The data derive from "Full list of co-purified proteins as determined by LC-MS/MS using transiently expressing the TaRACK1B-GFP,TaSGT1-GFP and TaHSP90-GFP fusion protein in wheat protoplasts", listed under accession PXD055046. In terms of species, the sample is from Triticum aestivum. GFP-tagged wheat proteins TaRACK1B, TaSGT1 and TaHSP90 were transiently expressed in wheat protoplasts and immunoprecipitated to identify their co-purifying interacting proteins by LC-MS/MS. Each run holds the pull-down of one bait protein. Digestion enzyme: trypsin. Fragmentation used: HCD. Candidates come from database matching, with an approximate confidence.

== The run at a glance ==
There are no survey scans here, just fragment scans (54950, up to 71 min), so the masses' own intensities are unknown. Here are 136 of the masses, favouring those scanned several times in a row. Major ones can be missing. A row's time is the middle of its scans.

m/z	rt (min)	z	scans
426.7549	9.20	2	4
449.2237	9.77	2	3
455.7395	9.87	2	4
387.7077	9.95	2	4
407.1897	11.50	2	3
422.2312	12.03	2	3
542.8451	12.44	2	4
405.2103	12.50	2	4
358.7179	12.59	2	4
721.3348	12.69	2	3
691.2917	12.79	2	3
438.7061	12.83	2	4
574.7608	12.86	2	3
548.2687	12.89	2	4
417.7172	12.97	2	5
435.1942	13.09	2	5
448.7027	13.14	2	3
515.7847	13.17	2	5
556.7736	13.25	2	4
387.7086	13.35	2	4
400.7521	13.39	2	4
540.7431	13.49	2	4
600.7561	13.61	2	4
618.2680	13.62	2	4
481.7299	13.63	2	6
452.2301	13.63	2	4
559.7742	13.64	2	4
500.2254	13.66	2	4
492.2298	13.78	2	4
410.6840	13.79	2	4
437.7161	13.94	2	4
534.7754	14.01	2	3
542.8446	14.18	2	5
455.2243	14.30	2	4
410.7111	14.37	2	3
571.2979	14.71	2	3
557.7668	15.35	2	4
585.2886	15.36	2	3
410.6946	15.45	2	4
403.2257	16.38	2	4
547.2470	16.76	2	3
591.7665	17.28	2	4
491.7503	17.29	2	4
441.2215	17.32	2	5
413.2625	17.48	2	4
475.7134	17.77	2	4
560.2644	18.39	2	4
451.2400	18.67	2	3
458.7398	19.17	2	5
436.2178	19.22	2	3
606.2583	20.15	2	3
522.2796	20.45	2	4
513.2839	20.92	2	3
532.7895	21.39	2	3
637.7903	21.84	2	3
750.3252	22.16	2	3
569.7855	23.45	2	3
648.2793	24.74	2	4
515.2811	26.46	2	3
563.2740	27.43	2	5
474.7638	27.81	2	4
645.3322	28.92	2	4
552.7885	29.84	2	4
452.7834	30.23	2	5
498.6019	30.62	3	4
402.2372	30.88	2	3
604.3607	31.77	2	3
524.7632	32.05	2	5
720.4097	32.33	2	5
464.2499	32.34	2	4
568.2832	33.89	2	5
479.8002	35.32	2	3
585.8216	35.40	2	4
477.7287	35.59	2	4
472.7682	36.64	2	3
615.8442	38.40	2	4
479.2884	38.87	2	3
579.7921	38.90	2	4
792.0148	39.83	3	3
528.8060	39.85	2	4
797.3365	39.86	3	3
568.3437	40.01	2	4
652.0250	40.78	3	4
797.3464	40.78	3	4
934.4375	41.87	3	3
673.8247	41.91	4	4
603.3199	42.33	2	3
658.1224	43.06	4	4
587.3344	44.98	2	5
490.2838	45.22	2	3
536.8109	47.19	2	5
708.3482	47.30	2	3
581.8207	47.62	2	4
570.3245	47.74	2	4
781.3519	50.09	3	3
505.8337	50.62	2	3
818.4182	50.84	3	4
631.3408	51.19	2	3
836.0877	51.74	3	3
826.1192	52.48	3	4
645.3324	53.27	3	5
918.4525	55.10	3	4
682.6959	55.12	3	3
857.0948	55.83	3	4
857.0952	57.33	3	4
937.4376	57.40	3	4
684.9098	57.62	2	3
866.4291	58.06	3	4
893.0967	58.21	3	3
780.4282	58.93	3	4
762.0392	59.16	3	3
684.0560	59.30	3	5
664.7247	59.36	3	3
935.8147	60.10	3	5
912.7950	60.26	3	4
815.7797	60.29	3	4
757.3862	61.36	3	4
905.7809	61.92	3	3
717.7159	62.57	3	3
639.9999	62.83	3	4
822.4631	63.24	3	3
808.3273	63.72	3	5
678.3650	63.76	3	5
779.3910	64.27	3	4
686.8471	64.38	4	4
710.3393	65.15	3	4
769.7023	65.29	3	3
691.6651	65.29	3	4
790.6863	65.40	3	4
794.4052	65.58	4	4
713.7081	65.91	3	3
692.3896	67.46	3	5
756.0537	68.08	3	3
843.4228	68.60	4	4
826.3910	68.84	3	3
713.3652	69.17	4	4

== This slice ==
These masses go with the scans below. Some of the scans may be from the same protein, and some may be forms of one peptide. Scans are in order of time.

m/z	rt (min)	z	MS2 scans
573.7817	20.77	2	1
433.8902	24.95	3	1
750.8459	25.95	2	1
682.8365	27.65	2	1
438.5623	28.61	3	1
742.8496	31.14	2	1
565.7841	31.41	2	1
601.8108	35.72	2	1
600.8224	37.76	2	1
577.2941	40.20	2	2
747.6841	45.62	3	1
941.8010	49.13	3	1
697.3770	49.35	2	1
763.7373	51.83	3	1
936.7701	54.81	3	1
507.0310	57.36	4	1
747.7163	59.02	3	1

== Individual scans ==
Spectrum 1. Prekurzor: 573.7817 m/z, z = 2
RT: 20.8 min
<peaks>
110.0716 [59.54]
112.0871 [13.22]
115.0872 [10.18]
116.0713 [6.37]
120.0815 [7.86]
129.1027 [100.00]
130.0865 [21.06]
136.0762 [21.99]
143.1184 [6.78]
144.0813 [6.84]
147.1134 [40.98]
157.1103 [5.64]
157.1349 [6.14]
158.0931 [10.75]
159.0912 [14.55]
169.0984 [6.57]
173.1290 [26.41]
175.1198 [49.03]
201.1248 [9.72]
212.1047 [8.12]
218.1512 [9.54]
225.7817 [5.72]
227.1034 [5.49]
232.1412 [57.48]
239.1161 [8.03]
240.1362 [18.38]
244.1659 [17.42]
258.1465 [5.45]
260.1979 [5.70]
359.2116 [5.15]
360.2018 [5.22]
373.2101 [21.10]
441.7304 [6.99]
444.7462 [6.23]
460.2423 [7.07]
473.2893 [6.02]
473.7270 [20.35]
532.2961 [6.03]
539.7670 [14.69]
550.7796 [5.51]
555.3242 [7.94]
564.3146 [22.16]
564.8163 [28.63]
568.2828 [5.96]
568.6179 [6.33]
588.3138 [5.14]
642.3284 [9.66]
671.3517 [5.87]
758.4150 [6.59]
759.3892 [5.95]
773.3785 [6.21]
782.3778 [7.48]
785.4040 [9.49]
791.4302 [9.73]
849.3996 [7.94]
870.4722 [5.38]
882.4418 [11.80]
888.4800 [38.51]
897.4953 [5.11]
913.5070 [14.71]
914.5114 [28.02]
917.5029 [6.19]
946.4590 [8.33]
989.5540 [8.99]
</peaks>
Peak assignments: 112.09 = R-NH3 immonium, 157.11 = y1-H2O+, 158.09 = y1-NH3+, 173.13 = a2+, 175.12 = y1+, 201.12 = b2+, 232.14 = y2+, 360.20 = y3+, 441.73 = y8-CH4SO++, 473.29 = y4+, 473.73 = y8++, 588.31 = y5+, 671.35 = y6-CH4SO+, 849.40 = y7+, 946.46 = y8+
Suggested sequence: SIPNM(+15.99)DIQGR
Confidence: secure
Protein: Nucleoside phosphorylase domain-containing protein (LOC123069359, A0A3B6FKL0)

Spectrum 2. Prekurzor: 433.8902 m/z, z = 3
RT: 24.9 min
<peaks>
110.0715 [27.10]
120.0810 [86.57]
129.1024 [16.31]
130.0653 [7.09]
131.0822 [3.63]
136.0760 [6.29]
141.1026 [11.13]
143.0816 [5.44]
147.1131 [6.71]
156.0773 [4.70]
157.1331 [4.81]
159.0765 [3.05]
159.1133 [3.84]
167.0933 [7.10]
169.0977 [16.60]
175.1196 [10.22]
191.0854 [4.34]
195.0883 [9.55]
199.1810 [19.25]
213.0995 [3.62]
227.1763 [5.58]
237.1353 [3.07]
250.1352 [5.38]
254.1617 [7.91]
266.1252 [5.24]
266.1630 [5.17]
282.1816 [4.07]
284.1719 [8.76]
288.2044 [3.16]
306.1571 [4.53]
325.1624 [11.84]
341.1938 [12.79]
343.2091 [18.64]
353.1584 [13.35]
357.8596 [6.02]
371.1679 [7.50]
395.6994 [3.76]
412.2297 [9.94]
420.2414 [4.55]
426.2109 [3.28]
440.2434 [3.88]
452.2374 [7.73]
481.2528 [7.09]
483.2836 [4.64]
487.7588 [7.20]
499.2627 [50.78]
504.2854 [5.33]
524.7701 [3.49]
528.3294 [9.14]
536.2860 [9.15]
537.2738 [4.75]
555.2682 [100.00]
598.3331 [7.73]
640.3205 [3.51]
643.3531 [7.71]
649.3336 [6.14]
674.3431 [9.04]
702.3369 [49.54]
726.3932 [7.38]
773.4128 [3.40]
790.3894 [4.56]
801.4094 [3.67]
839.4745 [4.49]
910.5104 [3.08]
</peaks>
Peak assignments: 110.07 = H immonium, 120.08 = F immonium, 129.10 = y1-H2O+, 131.08 = internal-SA-CO, 147.11 = y1+, 159.08 = internal-SA, 167.09 = internal-GH-CO, 195.09 = internal-GH, 237.14 = b2-NH3+, 250.14 = y5++, 254.16 = b2+, 266.13 = internal-AGH, 266.16 = y2-H2O+, 284.17 = y2+, 341.19 = y3+, 353.16 = internal-SAGH, 412.23 = y4+, 440.24 = b3+, 481.25 = y5-H2O+, 499.26 = y5+, 555.27 = b4+, 598.33 = y6+, 674.34 = a5+, 702.34 = b5+, 773.41 = a6+, 801.41 = b6+
Suggested sequence: RPWDFVSAGHK
Confidence: secure
Protein: methionine--tRNA ligase (A0A3B6MLY2)
Likely co-fragmented peptide: ILPALM(+15.99)DGKPAR/3 at m/z 433.25, with 175.12 = y1+, 227.18 = b2+, 343.21 = y3+, 528.33 = y5+, 643.35 = y6+, 790.39 = y7+

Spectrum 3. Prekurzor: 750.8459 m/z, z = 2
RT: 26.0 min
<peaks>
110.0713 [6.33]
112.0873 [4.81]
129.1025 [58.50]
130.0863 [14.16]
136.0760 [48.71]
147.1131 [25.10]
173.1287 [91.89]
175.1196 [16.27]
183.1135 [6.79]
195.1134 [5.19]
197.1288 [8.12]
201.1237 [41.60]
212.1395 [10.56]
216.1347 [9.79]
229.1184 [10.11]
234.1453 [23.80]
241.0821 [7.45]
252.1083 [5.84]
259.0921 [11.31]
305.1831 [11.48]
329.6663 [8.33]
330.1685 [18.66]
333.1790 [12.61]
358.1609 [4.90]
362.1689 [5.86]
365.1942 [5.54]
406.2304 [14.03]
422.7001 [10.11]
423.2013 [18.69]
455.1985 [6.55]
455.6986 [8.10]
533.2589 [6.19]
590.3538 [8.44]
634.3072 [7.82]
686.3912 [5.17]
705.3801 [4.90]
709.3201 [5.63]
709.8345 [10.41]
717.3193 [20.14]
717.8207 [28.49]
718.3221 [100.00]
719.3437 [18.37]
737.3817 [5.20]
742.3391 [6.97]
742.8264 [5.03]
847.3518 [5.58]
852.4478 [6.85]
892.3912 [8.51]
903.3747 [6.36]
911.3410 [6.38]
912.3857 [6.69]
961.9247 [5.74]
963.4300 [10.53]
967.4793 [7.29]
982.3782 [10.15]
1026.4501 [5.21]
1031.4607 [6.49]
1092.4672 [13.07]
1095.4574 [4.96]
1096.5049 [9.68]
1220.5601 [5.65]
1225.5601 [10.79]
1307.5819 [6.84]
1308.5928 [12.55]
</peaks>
Peak assignments: 129.10 = y1-H2O+, 130.09 = y1-NH3+, 147.11 = y1+, 212.14 = b2-CH4SO+, 216.13 = y2-H2O+, 234.15 = y2+, 305.18 = y3+, 406.23 = y4+, 590.35 = y6+, 705.38 = y7+, 742.34 = precursor-NH3++, 847.35 = b7-CH4SO+, 852.45 = y8+, 911.34 = b7+, 967.48 = y9+, 982.38 = b8+, 1095.46 = b9+, 1096.50 = y10+, 1225.56 = y11+, 1308.59 = y12-CH4SO+
Suggested sequence: KM(+15.99)EEDFDALTASK
Confidence: secure
Protein: UspA domain-containing protein (CAMPLR22A2D_LOCUS2010, A0A7H4LFL3)
Likely co-fragmented peptide: TVEVEEEESKEAEETAEGEK/3 at m/z 751.33, with 201.12 = b2+, 330.17 = b3+, 333.18 = y3+, 533.26 = y5+, 634.31 = y6+, 892.39 = y8+, 963.43 = y9+, 1092.47 = y10+, 1220.56 = y11+

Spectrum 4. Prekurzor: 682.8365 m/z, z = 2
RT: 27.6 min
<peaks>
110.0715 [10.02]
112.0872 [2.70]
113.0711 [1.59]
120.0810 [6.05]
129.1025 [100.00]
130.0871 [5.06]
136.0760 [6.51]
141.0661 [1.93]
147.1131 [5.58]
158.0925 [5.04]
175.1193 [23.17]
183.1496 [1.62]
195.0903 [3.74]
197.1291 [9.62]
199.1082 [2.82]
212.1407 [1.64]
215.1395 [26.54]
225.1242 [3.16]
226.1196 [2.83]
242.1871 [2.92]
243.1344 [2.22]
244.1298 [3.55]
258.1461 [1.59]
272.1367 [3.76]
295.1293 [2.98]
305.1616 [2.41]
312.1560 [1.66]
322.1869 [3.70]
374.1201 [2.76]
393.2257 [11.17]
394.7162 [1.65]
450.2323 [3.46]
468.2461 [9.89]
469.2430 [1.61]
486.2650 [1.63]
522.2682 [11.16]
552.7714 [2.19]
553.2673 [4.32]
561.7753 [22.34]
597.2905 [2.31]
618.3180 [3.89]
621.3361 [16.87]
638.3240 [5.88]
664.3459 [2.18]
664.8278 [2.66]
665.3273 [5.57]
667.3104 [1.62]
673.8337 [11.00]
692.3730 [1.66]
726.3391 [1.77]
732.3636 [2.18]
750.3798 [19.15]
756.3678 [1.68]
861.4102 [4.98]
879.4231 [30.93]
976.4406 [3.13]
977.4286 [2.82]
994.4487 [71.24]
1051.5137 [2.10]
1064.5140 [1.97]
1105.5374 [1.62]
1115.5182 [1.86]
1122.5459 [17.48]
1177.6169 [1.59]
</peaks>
Peak assignments: 112.09 = R-NH3 immonium, 120.08 = F immonium, 158.09 = y1-NH3+, 175.12 = y1+, 215.14 = a2+, 225.12 = b2-H2O+, 242.19 = internal-LK, 243.13 = b2+, 244.13 = internal-KD, 305.16 = y2-NH3+, 322.19 = y2+, 374.12 = internal-DEE, 393.23 = y3+, 468.25 = b4-H2O+, 522.27 = y4+, 552.77 = y9-H2O++, 553.27 = y9-NH3++, 561.78 = y9++, 597.29 = b5-H2O+, 618.32 = y10++, 621.34 = y5+, 673.83 = precursor-H2O++, 726.34 = b6-H2O+, 732.36 = y6-H2O+, 750.38 = y6+, 861.41 = y7-H2O+, 879.42 = y7+, 976.44 = y8-H2O+, 977.43 = y8-NH3+, 994.45 = y8+, 1122.55 = y9+
Suggested sequence: ELKDEEVEAFR
Confidence: secure
Protein: methionine--tRNA ligase (A0A3B6MLY2)

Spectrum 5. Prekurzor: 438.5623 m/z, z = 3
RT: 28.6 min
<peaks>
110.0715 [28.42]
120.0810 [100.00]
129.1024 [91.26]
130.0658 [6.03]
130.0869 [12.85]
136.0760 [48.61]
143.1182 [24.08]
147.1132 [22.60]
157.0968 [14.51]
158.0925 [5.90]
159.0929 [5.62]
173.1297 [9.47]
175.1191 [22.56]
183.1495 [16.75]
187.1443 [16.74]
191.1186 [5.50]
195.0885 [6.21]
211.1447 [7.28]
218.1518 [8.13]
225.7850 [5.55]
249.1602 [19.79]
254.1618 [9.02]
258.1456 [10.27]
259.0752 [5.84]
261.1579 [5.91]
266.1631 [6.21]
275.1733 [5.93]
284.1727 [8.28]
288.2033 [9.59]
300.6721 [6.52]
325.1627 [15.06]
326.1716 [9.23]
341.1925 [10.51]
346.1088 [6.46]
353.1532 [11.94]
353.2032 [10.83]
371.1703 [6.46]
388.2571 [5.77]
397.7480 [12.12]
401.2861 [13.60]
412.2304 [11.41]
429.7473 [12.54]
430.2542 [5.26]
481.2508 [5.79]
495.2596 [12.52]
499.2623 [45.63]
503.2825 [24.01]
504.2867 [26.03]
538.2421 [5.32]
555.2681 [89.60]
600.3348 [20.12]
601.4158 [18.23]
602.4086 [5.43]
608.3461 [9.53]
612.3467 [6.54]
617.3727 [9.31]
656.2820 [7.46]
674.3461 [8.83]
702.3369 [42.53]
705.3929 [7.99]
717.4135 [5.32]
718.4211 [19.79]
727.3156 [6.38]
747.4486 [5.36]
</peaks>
Peak assignments: 110.07 = H immonium, 120.08 = F immonium, 129.10 = y1-H2O+, 130.09 = y1-NH3+, 147.11 = y1+, 159.09 = W immonium, 254.16 = b2+, 266.16 = y2-H2O+, 284.17 = y2+, 341.19 = y3+, 412.23 = y4+, 481.25 = y5-H2O+, 499.26 = y5+, 538.24 = b4-NH3+, 555.27 = b4+, 612.35 = y6+, 674.35 = a5+, 702.34 = b5+
Suggested sequence: RPWDFISAGHK
Confidence: secure
Protein: a variant or close relative of methionine--tRNA ligase (A0A3B6MLY2)

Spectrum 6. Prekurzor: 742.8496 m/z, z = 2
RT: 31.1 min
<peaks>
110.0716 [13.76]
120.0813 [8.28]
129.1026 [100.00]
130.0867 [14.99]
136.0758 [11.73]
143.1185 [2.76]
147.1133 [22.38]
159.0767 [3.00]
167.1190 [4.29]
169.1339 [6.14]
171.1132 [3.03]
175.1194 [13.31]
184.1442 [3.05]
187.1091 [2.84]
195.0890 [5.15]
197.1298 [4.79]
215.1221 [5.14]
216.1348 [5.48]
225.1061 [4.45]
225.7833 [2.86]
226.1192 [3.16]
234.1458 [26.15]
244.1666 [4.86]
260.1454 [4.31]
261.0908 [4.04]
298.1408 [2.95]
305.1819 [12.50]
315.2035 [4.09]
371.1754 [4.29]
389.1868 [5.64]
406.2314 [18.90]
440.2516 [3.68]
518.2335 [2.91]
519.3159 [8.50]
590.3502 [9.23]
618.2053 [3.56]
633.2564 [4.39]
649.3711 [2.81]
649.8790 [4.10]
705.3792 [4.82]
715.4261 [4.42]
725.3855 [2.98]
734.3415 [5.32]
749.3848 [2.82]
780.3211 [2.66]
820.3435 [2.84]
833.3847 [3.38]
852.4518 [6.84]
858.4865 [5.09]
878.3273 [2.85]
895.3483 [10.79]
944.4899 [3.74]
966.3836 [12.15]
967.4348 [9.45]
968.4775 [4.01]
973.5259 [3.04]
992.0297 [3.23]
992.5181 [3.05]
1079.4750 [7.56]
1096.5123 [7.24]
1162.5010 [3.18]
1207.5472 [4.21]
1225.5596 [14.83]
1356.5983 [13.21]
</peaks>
Relative to scan 3, this peptide measures about 15.99 Da lighter. The peaks in common include that scan's y2+, y3+, y4+, y6+, y7+, y8+, y10+ and y11+. Moved by the same mass: that scan's b7+ to 895.35, b8+ to 966.38, b9+ to 1079.48.
Peak assignments: 120.08 = F immonium, 129.10 = y1-H2O+, 130.09 = y1-NH3+, 147.11 = y1+, 159.08 = internal-AS, 216.13 = y2-H2O+, 234.15 = y2+, 260.15 = b2+, 261.09 = internal-ME, 305.18 = y3+, 371.18 = b3-H2O+, 389.19 = b3+, 406.23 = y4+, 518.23 = b4+, 519.32 = y5+, 590.35 = y6+, 633.26 = b5+, 705.38 = y7+, 734.34 = precursor-NH3++, 780.32 = b6+, 852.45 = y8+, 878.33 = b7-NH3+, 895.35 = b7+, 966.38 = b8+, 1079.48 = b9+, 1096.51 = y10+, 1162.50 = b10-H2O+, 1207.55 = y11-H2O+, 1225.56 = y11+, 1356.60 = y12+
Suggested sequence: KMEEDFDALTASK
Confidence: secure
Protein: UspA domain-containing protein (CAMPLR22A2D_LOCUS2010, A0A7H4LFL3)

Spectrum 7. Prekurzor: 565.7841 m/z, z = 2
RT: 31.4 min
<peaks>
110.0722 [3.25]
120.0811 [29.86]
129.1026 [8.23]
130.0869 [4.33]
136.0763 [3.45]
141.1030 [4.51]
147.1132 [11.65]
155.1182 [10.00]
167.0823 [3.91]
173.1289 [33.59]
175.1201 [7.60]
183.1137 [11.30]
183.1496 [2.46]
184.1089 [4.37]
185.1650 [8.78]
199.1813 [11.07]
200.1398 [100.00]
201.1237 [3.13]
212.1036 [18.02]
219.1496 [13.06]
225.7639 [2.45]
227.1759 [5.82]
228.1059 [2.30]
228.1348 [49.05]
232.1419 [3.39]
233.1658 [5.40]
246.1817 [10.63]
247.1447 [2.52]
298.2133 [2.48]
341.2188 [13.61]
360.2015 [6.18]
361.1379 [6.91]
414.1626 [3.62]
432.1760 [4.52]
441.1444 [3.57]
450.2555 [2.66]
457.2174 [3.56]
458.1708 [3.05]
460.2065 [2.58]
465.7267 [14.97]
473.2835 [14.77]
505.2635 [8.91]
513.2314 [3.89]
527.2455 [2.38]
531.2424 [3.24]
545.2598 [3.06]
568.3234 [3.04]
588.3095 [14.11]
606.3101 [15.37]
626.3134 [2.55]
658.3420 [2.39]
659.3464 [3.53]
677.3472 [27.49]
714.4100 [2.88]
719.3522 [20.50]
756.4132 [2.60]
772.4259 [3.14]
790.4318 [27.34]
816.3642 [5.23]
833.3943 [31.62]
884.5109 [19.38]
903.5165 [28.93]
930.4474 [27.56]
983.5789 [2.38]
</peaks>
Relative to scan 1, this peptide measures about 16.00 Da lighter. The peaks in common include scan 1's b2+, y1+, y2+, y3+, y4+ and y5+. Shifted by that mass, divided by the ion's charge: that scan's y7+ to 833.39, y8+ to 930.45, y8++ to 465.73.
Peak assignments: 173.13 = a2+, 175.12 = y1+, 183.11 = b2-H2O+, 201.12 = b2+, 232.14 = y2+, 360.20 = y3+, 457.22 = y8-NH3++, 458.17 = internal-PNMD, 465.73 = y8++, 473.28 = y4+, 588.31 = y5+, 719.35 = y6+, 816.36 = y7-NH3+, 833.39 = y7+, 930.45 = y8+
Suggested sequence: SIPNMDIQGR
Confidence: secure
Protein: Nucleoside phosphorylase domain-containing protein (LOC123069359, A0A3B6FKL0)

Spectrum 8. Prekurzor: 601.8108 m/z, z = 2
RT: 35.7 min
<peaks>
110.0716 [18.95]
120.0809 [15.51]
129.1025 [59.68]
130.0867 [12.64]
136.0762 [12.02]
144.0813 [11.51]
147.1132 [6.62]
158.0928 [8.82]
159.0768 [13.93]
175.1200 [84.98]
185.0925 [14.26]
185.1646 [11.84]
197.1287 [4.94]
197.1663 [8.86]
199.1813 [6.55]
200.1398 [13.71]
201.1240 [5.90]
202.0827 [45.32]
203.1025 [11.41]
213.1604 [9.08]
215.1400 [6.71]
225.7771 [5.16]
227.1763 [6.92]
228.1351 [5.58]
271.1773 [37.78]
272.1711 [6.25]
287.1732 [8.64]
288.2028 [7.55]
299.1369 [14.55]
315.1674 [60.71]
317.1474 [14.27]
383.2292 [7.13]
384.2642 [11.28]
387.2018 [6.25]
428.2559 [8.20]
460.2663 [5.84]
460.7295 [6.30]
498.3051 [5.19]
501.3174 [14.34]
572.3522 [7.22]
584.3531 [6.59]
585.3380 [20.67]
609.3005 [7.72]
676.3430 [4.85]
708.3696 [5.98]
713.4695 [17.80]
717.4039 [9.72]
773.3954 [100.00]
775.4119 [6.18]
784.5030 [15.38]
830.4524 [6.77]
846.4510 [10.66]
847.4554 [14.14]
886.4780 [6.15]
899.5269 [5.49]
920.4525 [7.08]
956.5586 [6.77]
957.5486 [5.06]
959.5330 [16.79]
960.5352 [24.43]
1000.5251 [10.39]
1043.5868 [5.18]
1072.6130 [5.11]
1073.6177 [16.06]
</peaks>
Peak assignments: 158.09 = y1-NH3+, 175.12 = y1+, 185.09 = b2-H2O+, 203.10 = b2+, 299.14 = b3-H2O+, 317.15 = b3+, 387.20 = y6++, 460.27 = y3+, 676.34 = y5+, 773.40 = y6+, 886.48 = y7+, 1000.53 = y8+
Suggested sequence: TTNIPSEVWR
Confidence: secure
Protein: a variant or close relative of methionine--tRNA ligase (A0A3B6MLY2)

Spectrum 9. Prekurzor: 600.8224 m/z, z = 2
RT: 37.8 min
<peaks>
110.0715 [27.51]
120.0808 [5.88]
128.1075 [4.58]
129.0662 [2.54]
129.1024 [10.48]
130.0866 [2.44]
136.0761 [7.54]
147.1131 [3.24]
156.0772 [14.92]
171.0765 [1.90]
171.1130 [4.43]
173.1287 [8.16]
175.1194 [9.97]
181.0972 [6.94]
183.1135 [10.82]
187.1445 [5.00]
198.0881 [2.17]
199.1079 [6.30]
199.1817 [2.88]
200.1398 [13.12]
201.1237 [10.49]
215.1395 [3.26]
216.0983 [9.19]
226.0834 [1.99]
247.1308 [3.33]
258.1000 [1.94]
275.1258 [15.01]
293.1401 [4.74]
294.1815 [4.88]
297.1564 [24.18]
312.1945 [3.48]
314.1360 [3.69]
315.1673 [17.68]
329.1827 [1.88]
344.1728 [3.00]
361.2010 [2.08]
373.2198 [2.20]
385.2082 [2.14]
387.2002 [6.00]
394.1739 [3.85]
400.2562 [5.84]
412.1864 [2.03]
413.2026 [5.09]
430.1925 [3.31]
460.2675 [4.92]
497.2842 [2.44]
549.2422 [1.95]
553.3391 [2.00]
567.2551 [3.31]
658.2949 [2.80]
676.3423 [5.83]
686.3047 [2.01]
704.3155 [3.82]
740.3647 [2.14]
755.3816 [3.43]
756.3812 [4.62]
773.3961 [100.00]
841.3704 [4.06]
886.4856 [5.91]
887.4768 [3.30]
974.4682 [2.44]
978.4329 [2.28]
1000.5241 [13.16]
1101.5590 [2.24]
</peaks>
Peak assignments: 173.13 = a2+, 175.12 = y1+, 183.11 = b2-H2O+, 198.09 = internal-TN-H2O, 201.12 = b2+, 216.10 = internal-TN, 297.16 = b3-H2O+, 314.14 = internal-PSE, 315.17 = b3+, 329.18 = internal-TNI, 344.17 = y2-NH3+, 361.20 = y2+, 387.20 = y6++, 413.20 = internal-PSEV, 460.27 = y3+, 676.34 = y5+, 755.38 = y6-H2O+, 773.40 = y6+, 886.49 = y7+, 1000.52 = y8+
Suggested sequence: VTNIPSEVWR
Confidence: secure
Protein: methionine--tRNA ligase (A0A3B6MLY2)

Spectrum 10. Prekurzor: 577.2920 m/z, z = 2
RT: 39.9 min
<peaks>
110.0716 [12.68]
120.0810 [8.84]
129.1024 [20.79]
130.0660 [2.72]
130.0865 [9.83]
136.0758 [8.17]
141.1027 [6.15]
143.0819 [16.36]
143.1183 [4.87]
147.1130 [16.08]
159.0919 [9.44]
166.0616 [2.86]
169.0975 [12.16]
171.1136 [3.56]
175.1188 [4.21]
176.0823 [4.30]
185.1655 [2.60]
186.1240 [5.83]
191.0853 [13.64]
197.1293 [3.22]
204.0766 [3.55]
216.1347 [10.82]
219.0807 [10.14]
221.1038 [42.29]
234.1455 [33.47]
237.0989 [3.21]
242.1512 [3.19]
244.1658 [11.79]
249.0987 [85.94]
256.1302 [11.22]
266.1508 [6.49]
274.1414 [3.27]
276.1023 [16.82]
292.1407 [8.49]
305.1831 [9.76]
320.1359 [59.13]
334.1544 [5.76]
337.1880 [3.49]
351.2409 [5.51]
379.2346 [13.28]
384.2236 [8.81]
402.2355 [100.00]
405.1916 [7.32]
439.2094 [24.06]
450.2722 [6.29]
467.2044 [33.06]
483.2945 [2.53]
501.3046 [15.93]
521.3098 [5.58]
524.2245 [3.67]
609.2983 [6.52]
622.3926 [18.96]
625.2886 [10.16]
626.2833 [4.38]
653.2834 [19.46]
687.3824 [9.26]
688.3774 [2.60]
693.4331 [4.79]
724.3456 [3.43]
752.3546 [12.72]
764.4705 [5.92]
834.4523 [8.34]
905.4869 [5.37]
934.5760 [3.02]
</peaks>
Peak assignments: 110.07 = H immonium, 120.08 = F immonium, 129.10 = y1-H2O+, 130.09 = y1-NH3+, 141.10 = internal-PA-CO, 147.11 = y1+, 159.09 = W immonium, 169.10 = internal-PA, 197.13 = internal-VP, 216.13 = y2-H2O+, 221.10 = a2+, 234.15 = y2+, 242.15 = y5-H2O++, 249.10 = b2+, 256.13 = internal-PAS, 292.14 = a3+, 305.18 = y3+, 320.14 = b3+, 334.15 = internal-FW, 384.22 = y4-H2O+, 402.24 = y4+, 405.19 = internal-AFW, 439.21 = a4+, 467.20 = b4+, 483.29 = y5-H2O+, 501.30 = y5+, 625.29 = a5+, 653.28 = b5+, 687.38 = y6+, 752.35 = b6+, 834.45 = y7+, 905.49 = y8+
Suggested sequence: (-17.03)-QHAFWVPASK
Confidence: secure
Protein: Nucleoside phosphorylase domain-containing protein (LOC123069359, A0A3B6FKL0)
Likely co-fragmented peptide: SMGLAAPPAIPK/2 at m/z 576.82, with 219.08 = b2+, 244.17 = y2+, 276.10 = b3+, 622.39 = y6+, 693.43 = y7+, 764.47 = y8+, 934.58 = y10+

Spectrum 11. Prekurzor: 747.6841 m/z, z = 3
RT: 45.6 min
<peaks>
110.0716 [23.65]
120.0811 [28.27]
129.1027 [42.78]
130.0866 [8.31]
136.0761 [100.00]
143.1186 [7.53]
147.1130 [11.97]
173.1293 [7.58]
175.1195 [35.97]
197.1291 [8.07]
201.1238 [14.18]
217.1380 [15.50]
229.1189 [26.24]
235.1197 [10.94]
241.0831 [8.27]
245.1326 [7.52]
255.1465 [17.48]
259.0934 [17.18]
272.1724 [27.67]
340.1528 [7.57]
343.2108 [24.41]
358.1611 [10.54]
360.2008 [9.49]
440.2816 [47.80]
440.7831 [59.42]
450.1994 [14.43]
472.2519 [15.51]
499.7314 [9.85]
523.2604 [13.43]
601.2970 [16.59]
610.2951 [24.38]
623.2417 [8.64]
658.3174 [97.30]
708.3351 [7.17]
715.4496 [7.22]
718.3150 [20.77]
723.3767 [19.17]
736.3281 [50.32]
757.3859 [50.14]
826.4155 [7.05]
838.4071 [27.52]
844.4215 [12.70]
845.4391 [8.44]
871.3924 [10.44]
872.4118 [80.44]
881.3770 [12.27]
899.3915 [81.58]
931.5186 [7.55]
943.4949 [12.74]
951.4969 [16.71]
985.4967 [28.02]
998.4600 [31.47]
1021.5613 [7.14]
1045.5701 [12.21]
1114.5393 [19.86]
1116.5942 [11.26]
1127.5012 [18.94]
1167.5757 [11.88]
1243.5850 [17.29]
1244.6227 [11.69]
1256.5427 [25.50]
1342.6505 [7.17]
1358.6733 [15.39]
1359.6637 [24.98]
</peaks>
Peak assignments: 110.07 = H immonium, 136.08 = Y immonium, 173.13 = internal-SL-CO, 175.12 = y1+, 201.12 = internal-SL, 229.12 = internal-VE, 235.12 = b2+, 241.08 = internal-EE-H2O, 255.15 = y2-NH3+, 259.09 = internal-EE, 272.17 = y2+, 340.15 = internal-VEE-H2O, 343.21 = y3+, 358.16 = internal-VEE, 450.20 = b8++, 472.25 = y4+, 499.73 = b9++, 601.30 = y5+, 623.24 = b6+, 658.32 = y6+, 708.34 = a7+, 718.32 = b7-H2O+, 736.33 = b7+, 757.39 = y7+, 844.42 = y15-H2O++, 871.39 = a8+, 872.41 = y8+, 881.38 = b8-H2O+, 899.39 = b8+, 985.50 = y9+, 998.46 = b9+, 1114.54 = y10+, 1127.50 = b10+, 1243.59 = y11+, 1256.54 = b11+, 1342.65 = y12+
Suggested sequence: HPDADSLYVEEIDVGEEAPR
Confidence: secure
Protein: methionine--tRNA ligase (A0A3B6MLY2)

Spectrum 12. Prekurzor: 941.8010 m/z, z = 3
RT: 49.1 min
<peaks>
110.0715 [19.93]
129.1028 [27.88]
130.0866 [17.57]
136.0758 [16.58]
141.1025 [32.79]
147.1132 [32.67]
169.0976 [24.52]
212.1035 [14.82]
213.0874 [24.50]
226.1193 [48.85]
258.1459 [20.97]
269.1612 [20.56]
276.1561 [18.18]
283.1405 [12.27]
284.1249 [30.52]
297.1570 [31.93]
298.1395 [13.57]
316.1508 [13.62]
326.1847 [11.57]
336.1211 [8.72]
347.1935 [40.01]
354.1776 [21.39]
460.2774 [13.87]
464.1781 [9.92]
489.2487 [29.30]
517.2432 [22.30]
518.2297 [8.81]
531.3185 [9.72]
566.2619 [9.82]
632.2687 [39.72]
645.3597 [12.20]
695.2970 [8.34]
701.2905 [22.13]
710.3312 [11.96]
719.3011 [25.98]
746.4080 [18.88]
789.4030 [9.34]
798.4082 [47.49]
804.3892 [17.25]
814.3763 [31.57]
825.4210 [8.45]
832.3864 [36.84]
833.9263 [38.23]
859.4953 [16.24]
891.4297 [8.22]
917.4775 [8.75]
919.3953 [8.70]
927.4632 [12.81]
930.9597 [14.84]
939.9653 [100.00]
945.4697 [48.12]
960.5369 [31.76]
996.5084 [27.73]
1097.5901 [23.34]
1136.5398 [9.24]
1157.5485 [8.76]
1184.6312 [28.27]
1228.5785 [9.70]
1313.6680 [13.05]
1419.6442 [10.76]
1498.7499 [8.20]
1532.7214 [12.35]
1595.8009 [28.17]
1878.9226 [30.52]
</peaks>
Peak assignments: 110.07 = H immonium, 129.10 = y1-H2O+, 130.09 = y1-NH3+, 136.08 = Y immonium, 141.10 = a2+, 147.11 = y1+, 169.10 = b2+, 212.10 = internal-PN, 213.09 = internal-PD, 226.12 = b3+, 258.15 = y2-H2O+, 269.16 = a4+, 276.16 = y2+, 283.14 = internal-APN, 284.12 = internal-PDA, 297.16 = b4+, 298.14 = internal-DSI-H2O, 316.15 = internal-DSI, 326.18 = a5+, 336.12 = internal-GYD, 347.19 = y3+, 354.18 = b5+, 460.28 = y4+, 489.25 = a6+, 517.24 = b6+, 531.32 = y5+, 566.26 = internal-PDAPNA, 632.27 = b7+, 645.36 = y6+, 701.29 = b8-H2O+, 719.30 = b8+, 746.41 = y7+, 789.40 = y15-H2O++, 798.41 = y15++, 804.39 = a9+, 814.38 = b9-H2O+, 832.39 = b9+, 833.93 = y16++, 859.50 = y8+, 917.48 = a10+, 927.46 = b10-H2O+, 930.96 = y18-H2O++, 939.97 = y18++, 945.47 = b10+, 960.54 = y9+, 996.51 = y19++, 1097.59 = y10+, 1157.55 = b12+, 1184.63 = y11+, 1228.58 = b13+, 1313.67 = y12+, 1498.75 = y14+, 1595.80 = y15+, 1878.92 = y18+
Suggested sequence: PAGAGYDSIIPDAPNAESHTLTNALAEK
Confidence: secure
Protein: methionine--tRNA ligase (A0A3B6MLY2)

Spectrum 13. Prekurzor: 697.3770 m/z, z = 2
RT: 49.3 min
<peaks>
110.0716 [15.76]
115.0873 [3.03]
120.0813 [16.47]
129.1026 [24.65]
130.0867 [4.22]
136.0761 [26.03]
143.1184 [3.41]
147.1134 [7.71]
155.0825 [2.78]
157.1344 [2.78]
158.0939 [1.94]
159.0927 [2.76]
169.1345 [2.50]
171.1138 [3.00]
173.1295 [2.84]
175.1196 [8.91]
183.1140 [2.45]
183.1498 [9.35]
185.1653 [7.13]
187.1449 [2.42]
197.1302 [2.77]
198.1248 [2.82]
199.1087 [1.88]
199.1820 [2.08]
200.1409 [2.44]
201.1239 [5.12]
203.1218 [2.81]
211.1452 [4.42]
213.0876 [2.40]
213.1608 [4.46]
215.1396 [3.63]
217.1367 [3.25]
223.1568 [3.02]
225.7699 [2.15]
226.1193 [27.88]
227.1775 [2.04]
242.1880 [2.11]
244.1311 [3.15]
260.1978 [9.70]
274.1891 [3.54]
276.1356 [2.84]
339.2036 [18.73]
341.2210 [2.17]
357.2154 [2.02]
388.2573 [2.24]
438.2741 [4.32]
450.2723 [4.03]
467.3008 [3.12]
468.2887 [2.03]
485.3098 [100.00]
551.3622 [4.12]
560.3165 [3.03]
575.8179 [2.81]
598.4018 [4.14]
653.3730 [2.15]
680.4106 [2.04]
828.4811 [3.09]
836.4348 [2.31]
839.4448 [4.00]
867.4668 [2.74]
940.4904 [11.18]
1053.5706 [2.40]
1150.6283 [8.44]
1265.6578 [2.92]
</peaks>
Peak assignments: 120.08 = F immonium, 158.09 = y1-NH3+, 175.12 = y1+, 226.12 = b2-H2O+, 244.13 = b2+, 575.82 = y10++, 653.37 = y5+, 839.44 = y7+, 940.49 = y8+, 1053.57 = y9+, 1150.63 = y10+, 1265.66 = y11+
Suggested sequence: KDPITGELFAFR
Confidence: secure
Protein: Uncharacterized protein (LOC123137906, A0A3B6PNI5)

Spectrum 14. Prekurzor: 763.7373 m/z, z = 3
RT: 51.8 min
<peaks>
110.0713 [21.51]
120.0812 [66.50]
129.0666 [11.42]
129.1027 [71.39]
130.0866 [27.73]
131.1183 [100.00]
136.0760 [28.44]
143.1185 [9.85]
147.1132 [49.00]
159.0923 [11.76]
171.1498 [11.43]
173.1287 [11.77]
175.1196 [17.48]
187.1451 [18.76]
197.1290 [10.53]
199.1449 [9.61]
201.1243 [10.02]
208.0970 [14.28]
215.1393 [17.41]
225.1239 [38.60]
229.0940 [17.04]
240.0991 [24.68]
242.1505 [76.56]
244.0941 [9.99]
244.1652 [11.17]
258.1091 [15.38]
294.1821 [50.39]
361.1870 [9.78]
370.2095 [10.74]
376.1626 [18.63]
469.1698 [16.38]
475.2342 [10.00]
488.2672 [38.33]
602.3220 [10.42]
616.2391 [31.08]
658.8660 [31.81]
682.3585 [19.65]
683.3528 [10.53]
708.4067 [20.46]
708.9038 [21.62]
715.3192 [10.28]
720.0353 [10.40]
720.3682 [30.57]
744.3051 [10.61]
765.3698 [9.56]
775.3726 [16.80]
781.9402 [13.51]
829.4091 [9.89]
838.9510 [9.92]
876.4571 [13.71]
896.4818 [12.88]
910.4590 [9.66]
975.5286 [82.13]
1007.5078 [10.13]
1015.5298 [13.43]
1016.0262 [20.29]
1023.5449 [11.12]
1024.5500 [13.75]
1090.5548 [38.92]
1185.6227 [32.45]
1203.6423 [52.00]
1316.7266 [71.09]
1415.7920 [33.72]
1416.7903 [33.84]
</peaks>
Peak assignments: none made
Suggested sequence: no confident match

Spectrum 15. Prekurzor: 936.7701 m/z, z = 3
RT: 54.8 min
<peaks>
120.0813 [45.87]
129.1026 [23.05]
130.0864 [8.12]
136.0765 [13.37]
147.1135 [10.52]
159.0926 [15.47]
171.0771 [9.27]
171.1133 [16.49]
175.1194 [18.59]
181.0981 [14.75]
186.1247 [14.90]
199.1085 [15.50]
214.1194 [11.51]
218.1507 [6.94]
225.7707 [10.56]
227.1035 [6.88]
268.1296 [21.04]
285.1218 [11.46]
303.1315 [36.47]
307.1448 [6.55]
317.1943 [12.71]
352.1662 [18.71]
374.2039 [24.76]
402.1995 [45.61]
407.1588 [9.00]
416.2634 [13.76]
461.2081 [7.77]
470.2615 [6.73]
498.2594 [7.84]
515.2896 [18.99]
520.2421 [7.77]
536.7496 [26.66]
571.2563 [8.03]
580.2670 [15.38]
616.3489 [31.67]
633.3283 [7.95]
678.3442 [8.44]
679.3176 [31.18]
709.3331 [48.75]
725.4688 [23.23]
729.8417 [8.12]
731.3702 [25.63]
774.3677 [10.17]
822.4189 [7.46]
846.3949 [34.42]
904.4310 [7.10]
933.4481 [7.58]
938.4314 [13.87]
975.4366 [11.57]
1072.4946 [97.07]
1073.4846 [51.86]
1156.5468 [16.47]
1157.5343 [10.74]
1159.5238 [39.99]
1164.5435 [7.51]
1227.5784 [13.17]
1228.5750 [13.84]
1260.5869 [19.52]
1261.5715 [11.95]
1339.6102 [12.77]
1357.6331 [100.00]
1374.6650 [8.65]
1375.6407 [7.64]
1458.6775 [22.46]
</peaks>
Peak assignments: 136.08 = Y immonium, 159.09 = W immonium, 171.08 = b2-H2O+, 171.11 = internal-VA, 175.12 = y1+, 181.10 = internal-TP-H2O, 186.12 = internal-NV-CO, 199.11 = internal-TP, 214.12 = internal-NV, 227.10 = internal-PE, 285.12 = b3-H2O+, 303.13 = b3+, 317.19 = y3+, 374.20 = a4+, 402.20 = b4+, 407.16 = internal-YGAD, 416.26 = y4+, 498.26 = b5-NH3+, 515.29 = b5+, 536.75 = y10++, 571.26 = y11-H2O++, 580.27 = y11++, 616.35 = y6+, 678.34 = b6+, 679.32 = y13++, 729.84 = y14++, 731.37 = y7+, 846.39 = y8+, 975.44 = y9+, 1072.49 = y10+, 1159.52 = y11+, 1164.54 = b11+, 1260.59 = y12+, 1339.61 = y13-H2O+, 1357.63 = y13+, 1458.68 = y14+
Suggested sequence: STNVLYGADWGSVTPTSPEDDAEVAAR
Confidence: secure
Protein: UspA domain-containing protein (CAMPLR22A2D_LOCUS2010, A0A7H4LFL3)

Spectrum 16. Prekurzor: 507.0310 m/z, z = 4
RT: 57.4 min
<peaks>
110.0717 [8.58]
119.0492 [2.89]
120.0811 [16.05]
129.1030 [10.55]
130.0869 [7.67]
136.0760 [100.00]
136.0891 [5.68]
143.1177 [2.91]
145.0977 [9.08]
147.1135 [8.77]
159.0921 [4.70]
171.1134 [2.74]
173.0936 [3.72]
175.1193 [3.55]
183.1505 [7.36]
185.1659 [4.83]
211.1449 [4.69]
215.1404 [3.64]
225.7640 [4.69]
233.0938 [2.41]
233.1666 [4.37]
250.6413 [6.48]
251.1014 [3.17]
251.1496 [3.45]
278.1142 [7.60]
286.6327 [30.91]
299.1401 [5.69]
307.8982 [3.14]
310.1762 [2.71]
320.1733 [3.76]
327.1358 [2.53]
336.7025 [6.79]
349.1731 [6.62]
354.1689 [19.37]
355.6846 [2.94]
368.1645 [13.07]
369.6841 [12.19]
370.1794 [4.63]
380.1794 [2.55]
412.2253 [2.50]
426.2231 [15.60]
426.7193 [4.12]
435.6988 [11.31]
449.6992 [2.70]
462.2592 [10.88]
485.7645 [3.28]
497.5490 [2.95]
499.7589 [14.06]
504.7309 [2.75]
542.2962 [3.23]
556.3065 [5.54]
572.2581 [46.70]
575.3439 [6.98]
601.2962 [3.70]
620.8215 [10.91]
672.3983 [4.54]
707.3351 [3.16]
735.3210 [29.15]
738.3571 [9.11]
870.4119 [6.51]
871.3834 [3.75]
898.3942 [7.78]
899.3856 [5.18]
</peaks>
Peak assignments: 110.07 = H immonium, 120.08 = F immonium, 129.10 = y1-H2O+, 130.09 = y1-NH3+, 147.11 = y1+, 336.70 = y6++, 349.17 = y3+, 369.68 = b6++, 426.22 = b7++, 462.26 = y4+, 499.76 = b8++, 556.31 = b9++, 575.34 = y5+, 601.30 = b5+, 620.82 = b10++, 672.40 = y6+, 738.36 = b6+
Suggested sequence: IRDTDHLFLELPLLSDK
Confidence: secure
Protein: methionine--tRNA ligase (A0A3B6MLY2)

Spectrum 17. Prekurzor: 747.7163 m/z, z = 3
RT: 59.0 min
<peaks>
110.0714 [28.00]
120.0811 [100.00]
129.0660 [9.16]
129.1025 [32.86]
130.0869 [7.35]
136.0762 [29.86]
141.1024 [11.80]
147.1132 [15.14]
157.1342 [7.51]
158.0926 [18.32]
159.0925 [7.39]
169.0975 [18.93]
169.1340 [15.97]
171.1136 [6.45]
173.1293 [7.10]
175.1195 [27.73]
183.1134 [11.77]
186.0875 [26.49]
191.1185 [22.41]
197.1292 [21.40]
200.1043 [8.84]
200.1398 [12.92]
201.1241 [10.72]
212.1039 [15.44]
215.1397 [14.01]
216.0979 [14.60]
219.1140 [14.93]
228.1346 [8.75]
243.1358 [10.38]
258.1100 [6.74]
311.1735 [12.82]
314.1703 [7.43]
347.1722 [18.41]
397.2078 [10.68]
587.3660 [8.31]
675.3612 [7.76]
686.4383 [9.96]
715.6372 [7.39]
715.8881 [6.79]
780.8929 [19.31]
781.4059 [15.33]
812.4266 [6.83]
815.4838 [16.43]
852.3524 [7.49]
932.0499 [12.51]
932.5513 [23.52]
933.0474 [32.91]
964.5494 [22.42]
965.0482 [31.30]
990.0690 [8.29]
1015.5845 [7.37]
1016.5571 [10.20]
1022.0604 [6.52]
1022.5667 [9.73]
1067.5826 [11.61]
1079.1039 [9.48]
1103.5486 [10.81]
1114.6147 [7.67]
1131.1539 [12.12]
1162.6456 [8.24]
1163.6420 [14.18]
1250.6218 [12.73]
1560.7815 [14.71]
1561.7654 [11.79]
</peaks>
Peak assignments: 110.07 = H immonium, 120.08 = F immonium, 158.09 = a2+, 175.12 = y1+, 186.09 = b2+, 258.11 = internal-AGE, 311.17 = internal-PNV, 675.36 = y7+, 780.89 = y15++, 812.43 = y8+, 1103.55 = y11+, 1250.62 = y12+, 1560.78 = y15+
Suggested sequence: NAGEPVLPNVFSGFHGLAGMAR
Confidence: probable
Protein: Uncharacterized protein (LOC123137906, A0A3B6PNI5)

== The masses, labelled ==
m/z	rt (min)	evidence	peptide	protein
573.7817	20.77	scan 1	SIPNM(+15.99)DIQGR	Nucleoside phosphorylase domain-containing protein (A0A3B6FKL0)
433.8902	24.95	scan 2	RPWDFVSAGHK	methionine--tRNA ligase (A0A3B6MLY2)
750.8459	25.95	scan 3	KM(+15.99)EEDFDALTASK	UspA domain-containing protein (A0A7H4LFL3)
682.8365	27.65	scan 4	ELKDEEVEAFR	methionine--tRNA ligase (A0A3B6MLY2)
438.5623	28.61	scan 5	RPWDFISAGHK	a variant or close relative of methionine--tRNA ligase (A0A3B6MLY2)
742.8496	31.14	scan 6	KMEEDFDALTASK	UspA domain-containing protein (A0A7H4LFL3)
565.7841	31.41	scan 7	SIPNMDIQGR	Nucleoside phosphorylase domain-containing protein (A0A3B6FKL0)
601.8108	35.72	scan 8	TTNIPSEVWR	a variant or close relative of methionine--tRNA ligase (A0A3B6MLY2)
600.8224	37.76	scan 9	VTNIPSEVWR	methionine--tRNA ligase (A0A3B6MLY2)
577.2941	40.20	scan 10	(-17.03)-QHAFWVPASK	Nucleoside phosphorylase domain-containing protein (A0A3B6FKL0)
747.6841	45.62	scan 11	HPDADSLYVEEIDVGEEAPR	methionine--tRNA ligase (A0A3B6MLY2)
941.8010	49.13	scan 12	PAGAGYDSIIPDAPNAESHTLTNALAEK	methionine--tRNA ligase (A0A3B6MLY2)
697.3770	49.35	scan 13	KDPITGELFAFR	Uncharacterized protein (A0A3B6PNI5)
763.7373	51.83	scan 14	not assigned	-
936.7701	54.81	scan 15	STNVLYGADWGSVTPTSPEDDAEVAAR	UspA domain-containing protein (A0A7H4LFL3)
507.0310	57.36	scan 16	IRDTDHLFLELPLLSDK	methionine--tRNA ligase (A0A3B6MLY2)
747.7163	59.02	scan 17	NAGEPVLPNVFSGFHGLAGMAR	Uncharacterized protein (A0A3B6PNI5)

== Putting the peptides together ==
- Scans 1, 7 and 10: 2 peptides of Nucleoside phosphorylase domain-containing protein (LOC123069359, A0A3B6FKL0). These scans cover residues 69-78 and 216-225 of its 361 residues.
- Scans 2, 4, 5, 8, 9, 11, 12 and 16: 8 peptides of methionine--tRNA ligase (A0A3B6MLY2) or of its close relatives.
- Scans 3, 6 and 15: 2 peptides of UspA domain-containing protein (CAMPLR22A2D_LOCUS2010, A0A7H4LFL3). These scans cover residues 94-133 of its 260 residues.
- Scans 13 and 17: 2 peptides of Uncharacterized protein (LOC123137906, A0A3B6PNI5). These scans cover residues 242-263 and 339-350 of its 643 residues.